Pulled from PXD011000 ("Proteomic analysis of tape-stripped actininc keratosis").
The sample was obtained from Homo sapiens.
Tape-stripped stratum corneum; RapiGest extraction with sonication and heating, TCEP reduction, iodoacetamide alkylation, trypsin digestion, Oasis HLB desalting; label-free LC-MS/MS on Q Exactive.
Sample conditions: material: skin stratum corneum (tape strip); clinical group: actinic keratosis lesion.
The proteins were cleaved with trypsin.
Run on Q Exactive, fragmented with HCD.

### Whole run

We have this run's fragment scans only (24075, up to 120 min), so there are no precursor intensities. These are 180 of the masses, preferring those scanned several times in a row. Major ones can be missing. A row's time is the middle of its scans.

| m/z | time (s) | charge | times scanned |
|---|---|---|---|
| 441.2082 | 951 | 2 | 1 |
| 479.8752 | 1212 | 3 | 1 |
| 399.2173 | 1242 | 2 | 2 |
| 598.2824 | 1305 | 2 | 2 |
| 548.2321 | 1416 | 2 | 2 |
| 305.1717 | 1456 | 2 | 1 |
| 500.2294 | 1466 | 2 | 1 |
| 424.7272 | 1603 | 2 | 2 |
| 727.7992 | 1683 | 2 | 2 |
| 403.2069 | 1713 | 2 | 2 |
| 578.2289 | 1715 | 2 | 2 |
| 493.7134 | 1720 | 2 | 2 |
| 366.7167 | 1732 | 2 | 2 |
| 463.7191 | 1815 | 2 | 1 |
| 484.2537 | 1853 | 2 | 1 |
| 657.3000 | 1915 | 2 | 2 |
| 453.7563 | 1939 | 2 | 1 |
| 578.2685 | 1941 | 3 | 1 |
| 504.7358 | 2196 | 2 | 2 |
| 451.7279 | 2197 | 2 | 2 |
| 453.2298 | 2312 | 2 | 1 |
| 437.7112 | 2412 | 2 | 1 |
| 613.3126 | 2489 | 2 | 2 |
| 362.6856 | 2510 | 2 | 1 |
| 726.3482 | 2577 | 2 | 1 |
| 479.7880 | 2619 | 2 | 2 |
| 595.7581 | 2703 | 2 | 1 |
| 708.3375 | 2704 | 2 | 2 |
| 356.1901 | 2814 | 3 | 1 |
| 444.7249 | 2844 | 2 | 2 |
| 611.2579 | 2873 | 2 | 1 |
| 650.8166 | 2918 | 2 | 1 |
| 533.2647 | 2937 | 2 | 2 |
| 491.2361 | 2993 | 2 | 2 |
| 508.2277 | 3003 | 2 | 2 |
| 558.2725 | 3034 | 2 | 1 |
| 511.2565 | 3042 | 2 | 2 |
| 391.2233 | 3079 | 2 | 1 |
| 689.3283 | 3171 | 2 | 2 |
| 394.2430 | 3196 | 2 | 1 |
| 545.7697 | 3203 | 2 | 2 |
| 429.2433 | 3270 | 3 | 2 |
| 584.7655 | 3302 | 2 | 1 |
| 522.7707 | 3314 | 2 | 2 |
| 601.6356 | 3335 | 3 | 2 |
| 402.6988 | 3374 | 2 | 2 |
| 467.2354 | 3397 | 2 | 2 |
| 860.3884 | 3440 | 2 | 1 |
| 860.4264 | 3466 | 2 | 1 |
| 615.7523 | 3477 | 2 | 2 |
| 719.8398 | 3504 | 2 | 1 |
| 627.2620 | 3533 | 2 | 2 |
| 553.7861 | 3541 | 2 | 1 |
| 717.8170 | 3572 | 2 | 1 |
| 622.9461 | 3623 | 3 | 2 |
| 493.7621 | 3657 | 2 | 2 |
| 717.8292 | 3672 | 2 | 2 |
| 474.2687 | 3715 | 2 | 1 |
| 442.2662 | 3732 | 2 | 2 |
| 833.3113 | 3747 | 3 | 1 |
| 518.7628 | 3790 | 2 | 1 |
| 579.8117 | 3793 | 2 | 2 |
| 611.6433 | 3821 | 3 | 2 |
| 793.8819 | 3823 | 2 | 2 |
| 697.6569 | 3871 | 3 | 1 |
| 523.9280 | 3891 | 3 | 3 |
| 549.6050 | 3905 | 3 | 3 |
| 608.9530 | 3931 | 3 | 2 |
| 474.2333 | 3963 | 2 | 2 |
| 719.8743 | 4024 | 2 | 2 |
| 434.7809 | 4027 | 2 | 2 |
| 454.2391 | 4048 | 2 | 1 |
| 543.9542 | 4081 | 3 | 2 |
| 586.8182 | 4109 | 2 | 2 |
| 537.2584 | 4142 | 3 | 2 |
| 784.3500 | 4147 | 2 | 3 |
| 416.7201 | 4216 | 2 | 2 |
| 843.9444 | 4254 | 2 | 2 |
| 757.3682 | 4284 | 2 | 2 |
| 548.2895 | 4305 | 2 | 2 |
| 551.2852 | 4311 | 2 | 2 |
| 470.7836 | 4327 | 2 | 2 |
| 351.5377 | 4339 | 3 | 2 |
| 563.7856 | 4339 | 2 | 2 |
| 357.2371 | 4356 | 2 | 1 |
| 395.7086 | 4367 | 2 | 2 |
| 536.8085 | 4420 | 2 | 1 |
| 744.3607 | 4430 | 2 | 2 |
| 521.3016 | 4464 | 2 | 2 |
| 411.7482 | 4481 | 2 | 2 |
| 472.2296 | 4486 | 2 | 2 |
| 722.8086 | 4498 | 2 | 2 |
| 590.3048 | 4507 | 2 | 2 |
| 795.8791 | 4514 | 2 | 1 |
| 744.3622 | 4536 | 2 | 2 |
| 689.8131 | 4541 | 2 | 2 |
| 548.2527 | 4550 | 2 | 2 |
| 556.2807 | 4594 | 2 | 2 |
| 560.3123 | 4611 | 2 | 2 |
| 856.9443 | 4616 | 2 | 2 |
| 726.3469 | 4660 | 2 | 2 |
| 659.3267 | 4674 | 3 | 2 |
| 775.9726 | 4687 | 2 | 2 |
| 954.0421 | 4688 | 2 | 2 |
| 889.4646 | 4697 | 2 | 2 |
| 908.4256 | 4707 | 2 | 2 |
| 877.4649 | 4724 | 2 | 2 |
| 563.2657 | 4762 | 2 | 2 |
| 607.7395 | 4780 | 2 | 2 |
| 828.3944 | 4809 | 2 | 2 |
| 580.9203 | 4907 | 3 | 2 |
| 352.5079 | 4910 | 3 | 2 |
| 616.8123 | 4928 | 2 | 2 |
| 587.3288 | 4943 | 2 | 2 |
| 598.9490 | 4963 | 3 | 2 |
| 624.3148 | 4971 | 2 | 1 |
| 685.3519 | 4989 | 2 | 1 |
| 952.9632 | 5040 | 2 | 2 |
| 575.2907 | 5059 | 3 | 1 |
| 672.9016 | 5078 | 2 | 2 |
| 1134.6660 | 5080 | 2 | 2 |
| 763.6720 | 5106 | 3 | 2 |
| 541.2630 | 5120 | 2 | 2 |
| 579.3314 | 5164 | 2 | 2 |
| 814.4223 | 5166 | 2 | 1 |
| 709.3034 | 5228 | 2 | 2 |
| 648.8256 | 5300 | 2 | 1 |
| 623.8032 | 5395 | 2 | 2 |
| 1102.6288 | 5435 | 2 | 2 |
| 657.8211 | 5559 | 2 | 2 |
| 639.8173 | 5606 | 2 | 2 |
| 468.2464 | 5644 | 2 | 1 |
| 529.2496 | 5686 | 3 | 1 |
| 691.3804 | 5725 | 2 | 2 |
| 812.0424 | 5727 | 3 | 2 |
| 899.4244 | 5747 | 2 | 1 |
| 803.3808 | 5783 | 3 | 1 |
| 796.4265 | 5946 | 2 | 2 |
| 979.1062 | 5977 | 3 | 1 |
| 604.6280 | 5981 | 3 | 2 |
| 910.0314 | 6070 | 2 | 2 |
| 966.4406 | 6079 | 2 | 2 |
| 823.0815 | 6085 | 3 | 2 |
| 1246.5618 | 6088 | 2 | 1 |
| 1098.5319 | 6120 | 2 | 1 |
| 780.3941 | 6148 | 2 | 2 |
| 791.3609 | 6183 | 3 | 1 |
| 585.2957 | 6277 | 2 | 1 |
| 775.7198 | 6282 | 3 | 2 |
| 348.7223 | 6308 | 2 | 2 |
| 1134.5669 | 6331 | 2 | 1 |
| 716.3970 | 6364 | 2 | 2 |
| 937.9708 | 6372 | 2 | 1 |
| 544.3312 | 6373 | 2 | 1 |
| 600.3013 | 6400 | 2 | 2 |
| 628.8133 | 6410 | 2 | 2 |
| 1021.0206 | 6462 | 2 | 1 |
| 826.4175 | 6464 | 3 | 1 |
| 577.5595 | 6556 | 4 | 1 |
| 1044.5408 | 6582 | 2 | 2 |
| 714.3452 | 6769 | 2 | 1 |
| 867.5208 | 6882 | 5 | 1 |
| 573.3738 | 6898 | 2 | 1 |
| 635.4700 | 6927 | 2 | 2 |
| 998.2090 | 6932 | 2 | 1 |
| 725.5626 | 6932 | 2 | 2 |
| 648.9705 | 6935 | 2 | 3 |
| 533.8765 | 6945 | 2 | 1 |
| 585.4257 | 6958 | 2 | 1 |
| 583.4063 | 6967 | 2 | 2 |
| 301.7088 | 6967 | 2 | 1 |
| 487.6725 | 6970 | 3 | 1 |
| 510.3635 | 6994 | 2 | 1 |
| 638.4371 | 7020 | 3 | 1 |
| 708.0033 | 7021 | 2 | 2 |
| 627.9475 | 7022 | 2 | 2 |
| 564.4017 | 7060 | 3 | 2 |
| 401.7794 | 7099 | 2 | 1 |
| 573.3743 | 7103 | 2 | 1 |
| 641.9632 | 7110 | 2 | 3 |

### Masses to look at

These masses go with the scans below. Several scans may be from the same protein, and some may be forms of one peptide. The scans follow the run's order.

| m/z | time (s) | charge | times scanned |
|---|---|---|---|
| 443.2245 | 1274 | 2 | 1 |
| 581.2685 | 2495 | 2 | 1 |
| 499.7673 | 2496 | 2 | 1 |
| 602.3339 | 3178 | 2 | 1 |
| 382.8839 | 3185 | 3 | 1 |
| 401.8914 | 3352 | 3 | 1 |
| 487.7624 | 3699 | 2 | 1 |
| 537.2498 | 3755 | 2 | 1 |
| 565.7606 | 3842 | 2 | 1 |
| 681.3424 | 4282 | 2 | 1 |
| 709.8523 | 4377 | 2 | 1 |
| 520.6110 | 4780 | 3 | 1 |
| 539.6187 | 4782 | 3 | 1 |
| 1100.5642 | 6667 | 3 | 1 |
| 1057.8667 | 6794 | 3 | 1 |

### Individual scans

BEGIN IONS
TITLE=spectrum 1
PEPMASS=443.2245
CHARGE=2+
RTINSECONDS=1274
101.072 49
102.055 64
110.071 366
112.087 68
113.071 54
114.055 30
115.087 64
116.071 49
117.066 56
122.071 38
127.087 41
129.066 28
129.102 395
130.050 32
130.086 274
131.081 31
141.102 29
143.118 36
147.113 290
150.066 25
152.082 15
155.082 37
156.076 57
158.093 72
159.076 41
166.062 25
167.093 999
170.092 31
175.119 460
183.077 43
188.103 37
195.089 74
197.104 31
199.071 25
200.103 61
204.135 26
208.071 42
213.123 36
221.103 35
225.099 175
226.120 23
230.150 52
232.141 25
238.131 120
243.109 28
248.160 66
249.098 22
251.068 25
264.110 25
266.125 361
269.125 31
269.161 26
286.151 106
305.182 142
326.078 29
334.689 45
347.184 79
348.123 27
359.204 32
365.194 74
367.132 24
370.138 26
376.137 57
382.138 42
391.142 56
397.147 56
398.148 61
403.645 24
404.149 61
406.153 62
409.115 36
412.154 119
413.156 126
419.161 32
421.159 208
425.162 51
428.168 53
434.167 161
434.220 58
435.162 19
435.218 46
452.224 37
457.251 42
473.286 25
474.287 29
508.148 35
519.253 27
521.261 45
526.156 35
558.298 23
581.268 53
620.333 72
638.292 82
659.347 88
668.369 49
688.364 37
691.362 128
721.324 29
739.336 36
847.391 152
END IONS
Ranked matches:
1. H(cam)AVSEGTK: 0.50
2. (cam)-HAVSEGTK: 0.35
Source protein: Histone H2B type 1-D (H2BC5, P58876) (or a close relative)
Interpreted peaks for the leading candidate:
mz,ion
147.113,y1 +K
248.160,y2 +T
305.182,y3 +G
434.220,y4 +E
521.261,y5 +S
620.333,y6 +V
691.362,y7 +A
266.125,b2 +H(cam)A
365.194,b3 +V
452.224,b4 +S
581.268,b5 +E
638.292,b6 +G
739.336,b7 +T
129.102,y1-H2O
130.086,y1-NH3
230.150,y2-H2O
347.184,b3-H2O
721.324,b7-H2O
167.093,a1
238.131,a2
131.081,internal GT-CO
159.076,internal GT
102.055,Imm-E
110.071,Imm-H

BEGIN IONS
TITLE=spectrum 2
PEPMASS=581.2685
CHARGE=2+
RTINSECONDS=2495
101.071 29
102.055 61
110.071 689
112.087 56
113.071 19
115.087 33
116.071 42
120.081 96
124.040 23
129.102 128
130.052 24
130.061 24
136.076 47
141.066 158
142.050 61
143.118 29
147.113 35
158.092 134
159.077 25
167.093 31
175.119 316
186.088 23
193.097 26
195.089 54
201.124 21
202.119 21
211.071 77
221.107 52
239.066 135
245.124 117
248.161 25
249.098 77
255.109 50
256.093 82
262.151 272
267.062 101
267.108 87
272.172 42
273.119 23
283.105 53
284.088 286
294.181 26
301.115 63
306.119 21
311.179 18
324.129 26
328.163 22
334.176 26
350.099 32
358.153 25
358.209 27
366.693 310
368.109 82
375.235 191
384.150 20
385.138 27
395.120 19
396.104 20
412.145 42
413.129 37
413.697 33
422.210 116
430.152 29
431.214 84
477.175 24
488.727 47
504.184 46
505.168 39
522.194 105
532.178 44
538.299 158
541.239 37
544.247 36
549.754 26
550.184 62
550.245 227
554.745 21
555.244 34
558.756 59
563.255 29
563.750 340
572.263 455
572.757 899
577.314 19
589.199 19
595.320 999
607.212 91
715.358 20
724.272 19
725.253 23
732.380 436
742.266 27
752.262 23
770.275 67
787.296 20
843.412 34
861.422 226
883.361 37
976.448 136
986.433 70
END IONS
Ranked matches:
1. (cam)-QDEHGYISR: 0.55
Source protein: Heat shock protein beta-1 (HSPB1, P04792), if the peptide is right
Interpreted peaks:
mz,ion
175.119,y1 +R
262.151,y2 +S
375.235,y3 +I
538.299,y4 +Y
595.320,y5 +G
732.380,y6 +H
366.693,y6^2
861.422,y7 +E
431.214,y7^2
976.448,y8 +D
488.727,y8^2
186.088,b1 +(cam)-Q
301.115,b2 +D
430.152,b3 +E
787.296,b6 +HGY
245.124,y2-NH3
358.209,y3-NH3
577.314,y5-H2O
715.358,y6-NH3
843.412,y7-H2O
422.210,y7-H2O^2
283.105,b2-H2O
284.088,b2-NH3
412.145,b3-H2O
413.129,b3-NH3
550.184,b4-NH3
607.212,b5-NH3
770.275,b6-NH3
883.361,b7-NH3
158.092,a1
273.119,a2
572.263,p-H2O^2
572.757,p-NH3^2
167.093,internal HG-CO
195.089,internal HG
201.124,internal IS
249.098,internal EH-H2O
267.108,internal EH
306.119,internal EHG-H2O
324.129,internal EHG
334.176,internal GYI
358.153,internal HGY
101.071,Imm-Q
102.055,Imm-E
110.071,Imm-H
112.087,Imm-R-NH3
136.076,Imm-Y

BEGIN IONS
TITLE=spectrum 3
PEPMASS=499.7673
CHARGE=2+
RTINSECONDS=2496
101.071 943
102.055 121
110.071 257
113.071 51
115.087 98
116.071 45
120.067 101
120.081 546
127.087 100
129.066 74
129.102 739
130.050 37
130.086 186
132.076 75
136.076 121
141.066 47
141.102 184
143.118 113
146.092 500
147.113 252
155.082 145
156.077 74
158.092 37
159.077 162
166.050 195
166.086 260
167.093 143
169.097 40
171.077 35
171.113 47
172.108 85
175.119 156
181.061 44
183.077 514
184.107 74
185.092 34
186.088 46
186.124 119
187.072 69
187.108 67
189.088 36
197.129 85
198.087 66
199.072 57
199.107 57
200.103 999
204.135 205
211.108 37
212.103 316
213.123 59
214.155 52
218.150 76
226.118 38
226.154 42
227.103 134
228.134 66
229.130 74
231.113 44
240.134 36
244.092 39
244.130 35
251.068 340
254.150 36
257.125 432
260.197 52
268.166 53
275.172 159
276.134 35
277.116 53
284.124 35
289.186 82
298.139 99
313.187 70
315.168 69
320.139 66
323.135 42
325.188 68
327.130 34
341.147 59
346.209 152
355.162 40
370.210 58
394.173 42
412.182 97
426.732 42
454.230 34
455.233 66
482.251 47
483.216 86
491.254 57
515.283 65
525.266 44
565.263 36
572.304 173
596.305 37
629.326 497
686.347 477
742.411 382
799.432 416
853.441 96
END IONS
Ranked matches:
1. AQLGGPE(cam)AAK: 0.45
2. (cam)-AQLGGPEAAK: 0.10
3. AQLGGPEAAK(cam): 0.05
Source protein: Heat shock protein beta-1 (HSPB1, P04792), if the peptide is right
Interpreted peaks for the leading candidate:
mz,ion
147.113,y1 +K
218.150,y2 +A
289.186,y3 +A
572.304,y5 +PE(cam)
629.326,y6 +G
315.168,y6^2
686.347,y7 +G
799.432,y8 +L
200.103,b2 +AQ
313.187,b3 +L
370.210,b4 +G
129.102,y1-H2O
130.086,y1-NH3
183.077,b2-NH3
172.108,a2
491.254,p-NH3^2
212.103,internal GGP
228.134,internal LGG
323.135,internal GPE(cam)-H2O
325.188,internal LGGP
341.147,internal GPE(cam)
355.162,internal PE(cam)A
412.182,internal GPE(cam)A
101.071,Imm-Q

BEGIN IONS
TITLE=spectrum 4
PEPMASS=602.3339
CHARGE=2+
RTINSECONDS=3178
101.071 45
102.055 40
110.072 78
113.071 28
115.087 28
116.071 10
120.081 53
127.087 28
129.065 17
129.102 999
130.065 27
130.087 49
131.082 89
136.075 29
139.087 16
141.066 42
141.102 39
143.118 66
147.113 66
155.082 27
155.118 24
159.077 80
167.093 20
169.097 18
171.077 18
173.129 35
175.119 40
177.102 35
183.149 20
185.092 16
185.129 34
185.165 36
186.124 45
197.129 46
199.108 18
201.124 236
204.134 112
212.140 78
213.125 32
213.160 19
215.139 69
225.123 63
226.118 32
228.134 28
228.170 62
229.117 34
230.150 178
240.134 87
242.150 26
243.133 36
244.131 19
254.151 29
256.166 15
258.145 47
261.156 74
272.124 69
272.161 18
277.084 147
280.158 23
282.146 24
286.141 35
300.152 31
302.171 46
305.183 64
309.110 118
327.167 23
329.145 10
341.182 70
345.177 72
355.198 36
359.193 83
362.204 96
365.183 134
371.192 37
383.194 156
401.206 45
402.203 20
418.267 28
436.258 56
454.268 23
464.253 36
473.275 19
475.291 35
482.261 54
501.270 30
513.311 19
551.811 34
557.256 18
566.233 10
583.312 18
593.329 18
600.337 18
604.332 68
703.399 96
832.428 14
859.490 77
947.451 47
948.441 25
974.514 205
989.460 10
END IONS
Ranked matches:
1. TKDGVVE(cam)ITGK: 0.70
Source protein: Heat shock protein beta-1 (HSPB1, P04792), if the peptide is right
Interpreted peaks:
mz,ion
147.113,y1 +K
204.134,y2 +G
305.183,y3 +T
418.267,y4 +I
604.332,y5 +E(cam)
703.399,y6 +V
859.490,y8 +GV
974.514,y9 +D
551.811,y10^2 +K
230.150,b2 +TK
345.177,b3 +D
402.203,b4 +G
501.270,b5 +V
600.337,b6 +V
129.102,y1-H2O
130.087,y1-NH3
186.124,y2-H2O
212.140,b2-H2O
213.125,b2-NH3
327.167,b3-H2O
583.312,b6-NH3
473.275,a5
593.329,p-H2O^2
254.151,internal ITG-H2O
256.166,internal GVV
272.124,internal DGV
272.161,internal ITG
371.192,internal DGVV
383.194,internal E(cam)IT-H2O
401.206,internal E(cam)IT

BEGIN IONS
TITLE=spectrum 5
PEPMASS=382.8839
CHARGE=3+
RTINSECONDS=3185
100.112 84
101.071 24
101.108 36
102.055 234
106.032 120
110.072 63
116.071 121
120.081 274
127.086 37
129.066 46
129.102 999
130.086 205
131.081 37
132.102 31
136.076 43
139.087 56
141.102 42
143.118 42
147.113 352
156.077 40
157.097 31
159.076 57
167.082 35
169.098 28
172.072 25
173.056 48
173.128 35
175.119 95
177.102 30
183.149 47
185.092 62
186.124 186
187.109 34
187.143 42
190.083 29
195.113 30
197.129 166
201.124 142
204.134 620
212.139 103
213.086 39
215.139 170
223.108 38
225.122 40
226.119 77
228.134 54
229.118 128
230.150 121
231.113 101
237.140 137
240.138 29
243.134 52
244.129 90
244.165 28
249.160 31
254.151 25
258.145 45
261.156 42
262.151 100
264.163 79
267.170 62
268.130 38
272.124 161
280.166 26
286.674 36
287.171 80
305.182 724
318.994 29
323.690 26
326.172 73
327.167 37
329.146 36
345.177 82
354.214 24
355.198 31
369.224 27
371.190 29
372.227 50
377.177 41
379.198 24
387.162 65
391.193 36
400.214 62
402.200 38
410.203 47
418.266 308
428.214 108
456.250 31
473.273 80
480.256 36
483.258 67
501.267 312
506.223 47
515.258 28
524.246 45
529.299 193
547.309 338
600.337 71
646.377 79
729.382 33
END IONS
Ranked matches:
1. TKDGVVEITGK: 0.99
Source protein: Heat shock protein beta-1 (HSPB1, P04792)
Interpreted peaks:
mz,ion
147.113,y1 +K
204.134,y2 +G
305.182,y3 +T
418.266,y4 +I
547.309,y5 +E
646.377,y6 +V
323.690,y6^2
230.150,b2 +TK
345.177,b3 +D
402.200,b4 +G
501.267,b5 +V
600.337,b6 +V
729.382,b7 +E
129.102,y1-H2O
130.086,y1-NH3
186.124,y2-H2O
187.109,y2-NH3
287.171,y3-H2O
201.124,y4-NH3^2
529.299,y5-H2O
212.139,b2-H2O
327.167,b3-H2O
483.258,b5-H2O
473.273,a5
131.081,internal TG-CO
157.097,internal GV
159.076,internal TG
173.056,internal DG
187.143,internal IT-CO
197.129,internal IT-H2O
215.139,internal IT
225.122,internal EI-H2O
229.118,internal VE
243.134,internal EI
244.129,internal KD
272.124,internal DGV
371.190,internal DGVV
101.108,Imm-K
102.055,Imm-E

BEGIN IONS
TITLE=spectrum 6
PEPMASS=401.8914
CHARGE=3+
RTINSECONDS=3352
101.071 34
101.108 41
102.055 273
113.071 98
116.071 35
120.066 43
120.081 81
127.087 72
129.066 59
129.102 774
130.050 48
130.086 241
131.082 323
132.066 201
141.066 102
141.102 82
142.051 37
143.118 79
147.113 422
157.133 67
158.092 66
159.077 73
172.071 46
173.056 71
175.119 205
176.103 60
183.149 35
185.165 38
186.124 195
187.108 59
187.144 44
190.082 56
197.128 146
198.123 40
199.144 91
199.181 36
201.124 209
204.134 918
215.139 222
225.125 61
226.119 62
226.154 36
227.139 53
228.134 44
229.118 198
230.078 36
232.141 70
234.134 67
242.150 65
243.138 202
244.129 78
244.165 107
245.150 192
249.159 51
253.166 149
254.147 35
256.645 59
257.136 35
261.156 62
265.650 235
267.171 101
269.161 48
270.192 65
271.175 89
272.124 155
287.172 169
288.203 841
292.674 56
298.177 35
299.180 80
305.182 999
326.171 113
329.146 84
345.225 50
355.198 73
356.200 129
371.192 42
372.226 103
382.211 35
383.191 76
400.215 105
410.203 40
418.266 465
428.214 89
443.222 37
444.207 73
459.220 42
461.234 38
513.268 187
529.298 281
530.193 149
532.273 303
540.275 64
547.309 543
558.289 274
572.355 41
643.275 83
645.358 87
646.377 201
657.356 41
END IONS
Compared with scan 5, the neutral mass is about 57.02 Da heavier. The peaks in common include scan 5's y1, y2, y3, y4, y5 and y6. Shifted by that mass: that scan's b2 to 287.172, b4 to 459.220, b5 to 558.289, b6 to 657.356.
Ranked matches:
1. (cam)-TKDGVVEITGK: 0.85
Source protein: Heat shock protein beta-1 (HSPB1, P04792)
Interpreted peaks:
mz,ion
147.113,y1 +K
204.134,y2 +G
305.182,y3 +T
418.266,y4 +I
547.309,y5 +E
646.377,y6 +V
159.077,b1 +(cam)-T
287.172,b2 +K
459.220,b4 +DG
558.289,b5 +V
657.356,b6 +V
129.102,y1-H2O
130.086,y1-NH3
186.124,y2-H2O
187.108,y2-NH3
201.124,y4-NH3^2
529.298,y5-H2O
269.161,b2-H2O
540.275,b5-H2O
131.082,a1
272.124,internal DGV
371.192,internal DGVV
101.108,Imm-K
102.055,Imm-E

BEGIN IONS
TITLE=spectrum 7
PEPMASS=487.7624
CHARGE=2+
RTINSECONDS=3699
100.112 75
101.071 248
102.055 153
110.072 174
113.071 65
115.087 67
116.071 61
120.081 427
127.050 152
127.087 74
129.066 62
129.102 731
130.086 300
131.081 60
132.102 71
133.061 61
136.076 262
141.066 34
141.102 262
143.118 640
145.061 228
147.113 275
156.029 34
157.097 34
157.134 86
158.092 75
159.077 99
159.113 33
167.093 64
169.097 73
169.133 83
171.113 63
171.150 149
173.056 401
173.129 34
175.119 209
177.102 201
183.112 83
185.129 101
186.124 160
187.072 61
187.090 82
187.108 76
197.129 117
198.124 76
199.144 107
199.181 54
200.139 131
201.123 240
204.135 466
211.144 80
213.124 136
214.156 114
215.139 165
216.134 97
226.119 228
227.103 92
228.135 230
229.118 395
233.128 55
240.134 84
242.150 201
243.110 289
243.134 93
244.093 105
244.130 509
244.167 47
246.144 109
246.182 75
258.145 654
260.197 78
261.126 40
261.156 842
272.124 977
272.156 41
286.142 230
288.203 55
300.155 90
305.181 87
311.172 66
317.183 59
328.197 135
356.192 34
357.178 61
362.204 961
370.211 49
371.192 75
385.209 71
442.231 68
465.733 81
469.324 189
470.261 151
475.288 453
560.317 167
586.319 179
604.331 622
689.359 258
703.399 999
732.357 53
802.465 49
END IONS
Ranked matches: no reliable match

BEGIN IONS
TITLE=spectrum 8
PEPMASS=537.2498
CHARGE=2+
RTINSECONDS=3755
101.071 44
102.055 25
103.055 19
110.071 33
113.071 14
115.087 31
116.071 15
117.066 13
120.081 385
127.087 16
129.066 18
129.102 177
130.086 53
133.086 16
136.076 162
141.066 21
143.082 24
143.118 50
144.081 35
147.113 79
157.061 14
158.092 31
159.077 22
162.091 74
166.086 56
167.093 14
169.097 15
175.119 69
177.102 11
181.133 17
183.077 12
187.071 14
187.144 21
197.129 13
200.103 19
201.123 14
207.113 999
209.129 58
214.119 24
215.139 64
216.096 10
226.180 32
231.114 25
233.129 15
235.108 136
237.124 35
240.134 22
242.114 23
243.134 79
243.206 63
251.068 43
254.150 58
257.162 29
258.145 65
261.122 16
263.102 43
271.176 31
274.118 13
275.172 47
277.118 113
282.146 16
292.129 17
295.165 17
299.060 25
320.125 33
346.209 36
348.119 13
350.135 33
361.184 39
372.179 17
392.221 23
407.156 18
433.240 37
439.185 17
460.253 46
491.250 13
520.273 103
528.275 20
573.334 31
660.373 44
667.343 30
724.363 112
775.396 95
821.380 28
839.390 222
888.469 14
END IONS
Ranked matches:
1. SFDGFSSAQK: 0.99
Source protein: Heme-binding protein 2 (HEBP2, Q9Y5Z4)
Interpreted peaks:
mz,ion
147.113,y1 +K
275.172,y2 +Q
346.209,y3 +A
433.240,y4 +S
520.273,y5 +S
667.343,y6 +F
724.363,y7 +G
839.390,y8 +D
235.108,b2 +SF
350.135,b3 +D
407.156,b4 +G
129.102,y1-H2O
130.086,y1-NH3
257.162,y2-H2O
258.145,y2-NH3
821.380,y8-H2O
207.113,a2
141.066,internal SA-H2O
159.077,internal SA
200.103,internal AQ
263.102,internal FD
274.118,internal GFS-H2O
292.129,internal GFS
320.125,internal FDG
101.071,Imm-Q
120.081,Imm-F

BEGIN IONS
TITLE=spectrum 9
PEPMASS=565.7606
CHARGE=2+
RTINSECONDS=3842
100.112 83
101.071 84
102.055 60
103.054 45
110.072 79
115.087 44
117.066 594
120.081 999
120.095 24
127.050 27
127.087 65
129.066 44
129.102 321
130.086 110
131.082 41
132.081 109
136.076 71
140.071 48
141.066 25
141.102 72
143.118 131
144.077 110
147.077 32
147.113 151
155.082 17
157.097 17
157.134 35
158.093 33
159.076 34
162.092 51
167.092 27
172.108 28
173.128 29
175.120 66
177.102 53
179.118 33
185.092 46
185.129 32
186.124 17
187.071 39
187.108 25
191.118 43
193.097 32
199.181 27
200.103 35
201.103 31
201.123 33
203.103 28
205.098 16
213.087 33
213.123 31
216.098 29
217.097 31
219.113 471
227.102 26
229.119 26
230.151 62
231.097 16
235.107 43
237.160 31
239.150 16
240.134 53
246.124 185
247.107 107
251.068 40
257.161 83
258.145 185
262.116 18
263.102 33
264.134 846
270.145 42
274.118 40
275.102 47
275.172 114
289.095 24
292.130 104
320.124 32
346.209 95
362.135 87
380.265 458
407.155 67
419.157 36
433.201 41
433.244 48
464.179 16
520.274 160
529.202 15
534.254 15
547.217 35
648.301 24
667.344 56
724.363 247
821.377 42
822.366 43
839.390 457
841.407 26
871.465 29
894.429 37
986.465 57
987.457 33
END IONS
Against scan 8, this peptide measures about 57.02 Da heavier. Shared peaks include scan 8's y1, y2, y3, y4, y5, y6, y7 and y8. Shifted by that mass: that scan's b2 to 292.130, b3 to 407.155, b4 to 464.179.
Ranked matches:
1. (cam)-SFDGFSSAQK: 0.80
Source protein: Heme-binding protein 2 (HEBP2, Q9Y5Z4), if the peptide is right
Interpreted peaks:
mz,ion
147.113,y1 +K
275.172,y2 +Q
346.209,y3 +A
433.244,y4 +S
520.274,y5 +S
667.344,y6 +F
724.363,y7 +G
839.390,y8 +D
986.465,y9 +F
292.130,b2 +(cam)-SF
407.155,b3 +D
464.179,b4 +G
129.102,y1-H2O
130.086,y1-NH3
257.161,y2-H2O
258.145,y2-NH3
821.377,y8-H2O
822.366,y8-NH3
274.118,b2-H2O
117.066,a1
264.134,a2
131.082,internal SA-CO
141.066,internal SA-H2O
159.076,internal SA
172.108,internal AQ-CO
177.102,internal GF-CO
200.103,internal AQ
205.098,internal GF
217.097,internal FS-H2O
235.107,internal FS
263.102,internal FD
320.124,internal FDG
101.071,Imm-Q
120.081,Imm-F

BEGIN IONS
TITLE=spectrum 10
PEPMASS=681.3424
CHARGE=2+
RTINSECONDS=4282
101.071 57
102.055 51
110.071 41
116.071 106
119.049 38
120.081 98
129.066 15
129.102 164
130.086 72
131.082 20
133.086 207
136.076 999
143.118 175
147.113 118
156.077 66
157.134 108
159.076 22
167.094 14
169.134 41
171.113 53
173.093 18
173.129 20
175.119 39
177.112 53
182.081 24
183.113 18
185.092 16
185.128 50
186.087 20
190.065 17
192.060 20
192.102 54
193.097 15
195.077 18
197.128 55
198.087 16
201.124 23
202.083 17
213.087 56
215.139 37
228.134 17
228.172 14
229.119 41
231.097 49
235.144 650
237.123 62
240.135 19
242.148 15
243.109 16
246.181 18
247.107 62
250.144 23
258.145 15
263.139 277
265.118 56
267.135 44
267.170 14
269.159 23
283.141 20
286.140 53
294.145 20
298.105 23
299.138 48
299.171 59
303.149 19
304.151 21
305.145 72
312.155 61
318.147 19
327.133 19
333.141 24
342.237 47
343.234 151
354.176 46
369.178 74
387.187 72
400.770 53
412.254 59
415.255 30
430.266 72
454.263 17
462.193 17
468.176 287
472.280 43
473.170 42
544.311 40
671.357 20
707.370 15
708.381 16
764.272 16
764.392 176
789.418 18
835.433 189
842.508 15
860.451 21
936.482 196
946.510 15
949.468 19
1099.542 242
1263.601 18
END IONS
Ranked matches:
1. VYYTAGYNSPVK: 0.99
Source protein: Heme-binding protein 2 (HEBP2, Q9Y5Z4)
Interpreted peaks:
mz,ion
147.113,y1 +K
246.181,y2 +V
343.234,y3 +P
430.266,y4 +S
544.311,y5 +N
707.370,y6 +Y
764.392,y7 +G
835.433,y8 +A
936.482,y9 +T
1099.542,y10 +Y
263.139,b2 +VY
129.102,y1-H2O
130.086,y1-NH3
228.172,y2-H2O
412.254,y4-H2O
235.144,a2
101.071,internal AG-CO
129.066,internal AG
169.134,internal PV-CO
173.093,internal TA
185.092,internal SP
197.128,internal PV
202.083,internal NS
237.123,internal YT-CO
247.107,internal YT-H2O
265.118,internal YT
299.138,internal NSP
327.133,internal YY
136.076,Imm-Y

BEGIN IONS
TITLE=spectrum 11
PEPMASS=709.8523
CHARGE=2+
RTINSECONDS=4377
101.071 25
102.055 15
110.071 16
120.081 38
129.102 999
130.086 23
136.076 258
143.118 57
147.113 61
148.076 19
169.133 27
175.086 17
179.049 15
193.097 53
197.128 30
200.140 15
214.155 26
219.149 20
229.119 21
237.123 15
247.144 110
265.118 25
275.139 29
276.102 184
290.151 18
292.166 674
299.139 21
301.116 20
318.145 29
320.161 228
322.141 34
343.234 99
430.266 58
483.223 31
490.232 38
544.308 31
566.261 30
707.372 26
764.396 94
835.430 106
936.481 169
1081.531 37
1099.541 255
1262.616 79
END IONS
Compared with scan 10, the neutral mass is about 57.02 Da heavier. The peaks in common include that scan's y3, y4, y5, y6, y7, y8, y9 and y10. Shifted by that mass: scan 10's b2 to 320.161.
Ranked matches:
1. (cam)-VYYTAGYNSPVK: 0.80
Source protein: Heme-binding protein 2 (HEBP2, Q9Y5Z4), if the peptide is right
Interpreted peaks:
mz,ion
147.113,y1 +K
343.234,y3 +PV
430.266,y4 +S
544.308,y5 +N
707.372,y6 +Y
764.396,y7 +G
835.430,y8 +A
936.481,y9 +T
1099.541,y10 +Y
1262.616,y11 +Y
320.161,b2 +(cam)-VY
483.223,b3 +Y
130.086,y1-NH3
1081.531,y10-H2O
566.261,b4-H2O
129.102,a1
292.166,a2
169.133,internal PV-CO
197.128,internal PV
237.123,internal YT-CO
265.118,internal YT
136.076,Imm-Y

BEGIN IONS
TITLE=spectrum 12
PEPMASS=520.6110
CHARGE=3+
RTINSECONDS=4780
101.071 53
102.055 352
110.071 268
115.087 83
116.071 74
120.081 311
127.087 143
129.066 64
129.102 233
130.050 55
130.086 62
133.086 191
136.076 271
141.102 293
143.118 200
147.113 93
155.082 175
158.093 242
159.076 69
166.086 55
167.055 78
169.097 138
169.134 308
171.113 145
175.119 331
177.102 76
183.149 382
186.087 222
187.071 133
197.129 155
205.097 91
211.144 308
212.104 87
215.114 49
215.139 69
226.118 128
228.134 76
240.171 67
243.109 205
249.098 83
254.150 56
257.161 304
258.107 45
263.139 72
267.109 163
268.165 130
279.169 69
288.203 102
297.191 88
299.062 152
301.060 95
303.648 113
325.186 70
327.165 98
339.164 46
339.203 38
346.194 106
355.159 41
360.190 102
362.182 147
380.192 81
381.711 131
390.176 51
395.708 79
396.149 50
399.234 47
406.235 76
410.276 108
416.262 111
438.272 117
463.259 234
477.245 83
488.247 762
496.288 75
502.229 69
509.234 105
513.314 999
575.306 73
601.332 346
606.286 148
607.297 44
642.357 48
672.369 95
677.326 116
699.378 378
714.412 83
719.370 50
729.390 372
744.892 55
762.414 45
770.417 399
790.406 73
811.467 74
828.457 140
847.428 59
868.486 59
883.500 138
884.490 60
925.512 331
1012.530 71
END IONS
Ranked matches:
1. APLEHELAGEPQLR: 0.99
Source protein: Chloride intracellular channel protein 3 (CLIC3, O95833)
Interpreted peaks:
mz,ion
175.119,y1 +R
288.203,y2 +L
416.262,y3 +Q
513.314,y4 +P
257.161,y4^2
642.357,y5 +E
699.378,y6 +G
770.417,y7 +A
883.500,y8 +L
575.306,y10^2 +HE
744.892,y13^2 +PLE
169.097,b2 +AP
677.326,b6
339.164,b6^2
790.406,b7 +L
395.708,b7^2
158.093,y1-NH3
399.234,y3-NH3
496.288,y4-NH3
141.102,a2
762.414,a7
258.107,internal AGE
339.203,internal PQL
355.159,internal EPQ
362.182,internal LEH-H2O
380.192,internal LEH
396.149,internal EHE
477.245,internal PLEH
509.234,internal LEHE
606.286,internal PLEHE
719.370,internal PLEHEL
101.071,Imm-Q
102.055,Imm-E
110.071,Imm-H
Further peaks fit a co-eluting peptide: IPVGPETLGR [z=2] - b2 211.144, y6 672.369, y7 729.390, y8 828.457, y9 925.512

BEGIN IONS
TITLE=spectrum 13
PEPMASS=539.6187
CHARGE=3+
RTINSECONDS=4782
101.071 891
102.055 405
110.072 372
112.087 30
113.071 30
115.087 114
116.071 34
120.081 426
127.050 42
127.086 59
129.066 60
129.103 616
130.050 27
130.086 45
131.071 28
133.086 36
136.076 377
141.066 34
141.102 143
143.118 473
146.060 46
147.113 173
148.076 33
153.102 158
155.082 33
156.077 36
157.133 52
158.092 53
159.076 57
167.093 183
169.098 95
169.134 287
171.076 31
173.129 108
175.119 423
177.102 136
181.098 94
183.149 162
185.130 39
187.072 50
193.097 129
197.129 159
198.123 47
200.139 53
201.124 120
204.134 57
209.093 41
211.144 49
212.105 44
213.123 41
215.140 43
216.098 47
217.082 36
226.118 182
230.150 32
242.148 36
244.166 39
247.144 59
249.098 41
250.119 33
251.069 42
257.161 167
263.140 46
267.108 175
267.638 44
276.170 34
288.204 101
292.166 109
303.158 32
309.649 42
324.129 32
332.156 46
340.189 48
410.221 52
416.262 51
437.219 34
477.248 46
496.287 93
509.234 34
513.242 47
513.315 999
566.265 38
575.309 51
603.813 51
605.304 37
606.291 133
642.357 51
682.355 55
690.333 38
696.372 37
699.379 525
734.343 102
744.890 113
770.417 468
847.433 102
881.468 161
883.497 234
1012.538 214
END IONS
Compared with scan 12, this peptide measures about 57.02 Da heavier. The peaks in common include that scan's y4, y4^2, y5, y6, y7, y8, y10^2 and y13^2. Moved by the same mass: scan 12's b2 to 226.118, b6 to 734.343, b7 to 847.433.
Ranked matches:
1. (cam)-APLEHELAGEPQLR: 0.85
Source protein: Chloride intracellular channel protein 3 (CLIC3, O95833)
Interpreted peaks:
mz,ion
175.119,y1 +R
288.204,y2 +L
416.262,y3 +Q
513.315,y4 +P
257.161,y4^2
642.357,y5 +E
699.379,y6 +G
770.417,y7 +A
883.497,y8 +L
1012.538,y9 +E
575.309,y10^2 +H
696.372,y12^2 +LE
744.890,y13^2 +P
129.066,b1 +(cam)-A
226.118,b2 +P
605.304,b5 +LEH
303.158,b5^2
734.343,b6 +E
847.433,b7 +L
158.092,y1-NH3
496.287,y4-NH3
682.355,y6-NH3
101.071,a1
198.123,a2
157.133,internal LA-CO
159.076,internal GE-CO
183.149,internal PL-CO
185.130,internal LA
187.072,internal GE
211.144,internal PL
242.148,internal QL
249.098,internal EH-H2O
267.108,internal EH
340.189,internal PLE
477.248,internal PLEH
509.234,internal LEHE
606.291,internal PLEHE
102.055,Imm-E
110.072,Imm-H
112.087,Imm-R-NH3

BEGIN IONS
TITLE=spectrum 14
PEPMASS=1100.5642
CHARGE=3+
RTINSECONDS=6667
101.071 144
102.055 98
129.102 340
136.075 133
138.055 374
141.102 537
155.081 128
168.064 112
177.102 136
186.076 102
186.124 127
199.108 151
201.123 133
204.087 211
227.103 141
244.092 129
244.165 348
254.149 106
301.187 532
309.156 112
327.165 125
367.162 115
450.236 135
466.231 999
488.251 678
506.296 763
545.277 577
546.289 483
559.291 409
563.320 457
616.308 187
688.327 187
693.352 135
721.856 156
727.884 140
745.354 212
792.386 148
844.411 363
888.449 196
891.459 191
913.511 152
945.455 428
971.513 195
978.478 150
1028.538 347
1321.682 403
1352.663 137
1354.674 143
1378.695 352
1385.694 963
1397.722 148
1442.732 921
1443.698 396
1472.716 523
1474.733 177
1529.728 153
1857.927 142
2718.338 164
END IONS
Ranked matches:
1. (cam)-KYTLPPGVDPTQVSSSLSPEGTLTVEAPM(ox)PK: 0.40
Source protein: Heat shock protein beta-1 (HSPB1, P04792), if the peptide is right
Interpreted peaks:
mz,ion
244.165,y2 +PK
488.251,y4 +PM(ox)
559.291,y5 +A
688.327,y6 +E
888.449,y8 +TV
1385.694,y13
693.352,y13^2
1472.716,y14 +S
186.124,b1 +(cam)-K
450.236,b3 +YT
563.320,b4 +L
913.511,b8
1028.538,b9 +D
1354.674,b12 +PTQ
129.102,y1-H2O
546.289,b4-NH3
1397.722,b27-H2O^2
254.149,internal PGV
309.156,internal PTQ-H2O
327.165,internal PTQ
466.231,internal PPGVD
101.071,Imm-Q
102.055,Imm-E
136.075,Imm-Y

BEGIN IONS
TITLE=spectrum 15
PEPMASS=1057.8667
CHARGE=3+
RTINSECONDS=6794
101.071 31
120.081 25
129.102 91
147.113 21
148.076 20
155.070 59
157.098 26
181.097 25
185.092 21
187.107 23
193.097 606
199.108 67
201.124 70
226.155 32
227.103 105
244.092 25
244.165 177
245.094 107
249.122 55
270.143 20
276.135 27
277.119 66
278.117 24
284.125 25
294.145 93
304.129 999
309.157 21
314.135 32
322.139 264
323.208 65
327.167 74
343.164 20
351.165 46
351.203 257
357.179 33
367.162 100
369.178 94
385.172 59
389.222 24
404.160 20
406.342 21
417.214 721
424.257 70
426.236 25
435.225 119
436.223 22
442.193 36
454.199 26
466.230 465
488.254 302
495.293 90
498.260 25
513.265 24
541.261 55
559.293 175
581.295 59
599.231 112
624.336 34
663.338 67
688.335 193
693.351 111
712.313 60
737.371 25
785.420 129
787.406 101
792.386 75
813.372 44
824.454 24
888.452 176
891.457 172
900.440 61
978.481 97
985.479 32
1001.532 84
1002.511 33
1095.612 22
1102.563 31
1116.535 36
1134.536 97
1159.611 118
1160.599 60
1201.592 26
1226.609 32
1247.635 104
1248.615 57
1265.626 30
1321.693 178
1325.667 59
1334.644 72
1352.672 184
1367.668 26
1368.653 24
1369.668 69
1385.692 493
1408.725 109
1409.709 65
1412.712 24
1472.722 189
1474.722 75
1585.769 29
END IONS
Ranked matches:
1. (cam)-YTLPPGVDPTQVSSSLSPEGTLTVEAPM(ox)PK: 0.70
Source protein: Heat shock protein beta-1 (HSPB1, P04792), if the peptide is right
Interpreted peaks:
mz,ion
147.113,y1 +K
244.165,y2 +P
488.254,y4 +PM(ox)
559.293,y5 +A
688.335,y6 +E
787.406,y7 +V
888.452,y8 +T
1001.532,y9 +L
1102.563,y10 +T
1159.611,y11 +G
1385.692,y13 +PE
693.351,y13^2
1472.722,y14 +S
322.139,b2 +(cam)-YT
435.225,b3 +L
785.420,b7
900.440,b8 +D
1226.609,b11 +PTQ
1325.667,b12 +V
1412.712,b13 +S
129.102,y1-H2O
226.155,y2-H2O
424.257,y4-CH4SO
495.293,y5-CH4SO
624.336,y6-CH4SO
824.454,y8-CH4SO
436.223,y8-NH3^2
1095.612,y11-CH4SO
1321.693,y13-CH4SO
1367.668,y13-H2O
1368.653,y13-NH3
1408.725,y14-CH4SO
304.129,b2-H2O
417.214,b3-H2O
193.097,a1
294.145,a2
157.098,internal GV
181.097,internal PT-H2O
185.092,internal SP
187.107,internal VS
199.108,internal PT
201.124,internal SL
227.103,internal PE
245.094,internal PM(ox)
284.125,internal PEG
309.157,internal PTQ-H2O
314.135,internal DPT
327.167,internal PTQ
351.203,internal PPGV
369.178,internal PGVD
385.172,internal PEGT
426.236,internal PTQV
442.193,internal DPTQ
466.230,internal PPGVD
513.265,internal PTQVS
101.071,Imm-Q

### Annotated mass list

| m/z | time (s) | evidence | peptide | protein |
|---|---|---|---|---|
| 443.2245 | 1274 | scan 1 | H(cam)AVSEGTK (site uncertain) | H2BC5 (or a close relative) |
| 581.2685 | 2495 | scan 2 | (cam)-QDEHGYISR (uncertain) | HSPB1, if the peptide is right |
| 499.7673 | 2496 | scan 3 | AQLGGPE(cam)AAK (only a guess) | HSPB1, if the peptide is right |
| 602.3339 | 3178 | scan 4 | TKDGVVE(cam)ITGK (uncertain) | HSPB1, if the peptide is right |
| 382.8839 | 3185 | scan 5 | TKDGVVEITGK | HSPB1 |
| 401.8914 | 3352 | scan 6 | (cam)-TKDGVVEITGK | HSPB1 |
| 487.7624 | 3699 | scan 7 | unassigned | - |
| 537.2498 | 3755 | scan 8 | SFDGFSSAQK | HEBP2 |
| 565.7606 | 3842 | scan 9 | (cam)-SFDGFSSAQK (uncertain) | HEBP2, if the peptide is right |
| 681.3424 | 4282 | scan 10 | VYYTAGYNSPVK | HEBP2 |
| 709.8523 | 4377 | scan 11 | (cam)-VYYTAGYNSPVK (uncertain) | HEBP2, if the peptide is right |
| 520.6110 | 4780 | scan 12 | APLEHELAGEPQLR | CLIC3 |
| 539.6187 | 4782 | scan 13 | (cam)-APLEHELAGEPQLR | CLIC3 |
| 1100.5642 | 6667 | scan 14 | (cam)-KYTLPPGVDPTQVSSSLSPEGTLTVEAPM(ox)PK (only a guess) | HSPB1, if the peptide is right |
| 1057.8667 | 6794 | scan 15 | (cam)-YTLPPGVDPTQVSSSLSPEGTLTVEAPM(ox)PK (uncertain) | HSPB1, if the peptide is right |

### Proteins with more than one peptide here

- Scans 8 and 10: 2 peptides of Heme-binding protein 2 (HEBP2, Q9Y5Z4). These scans cover residues 141-150 and 173-184 of its 205 residues. Scans 9 and 11 may belong here too.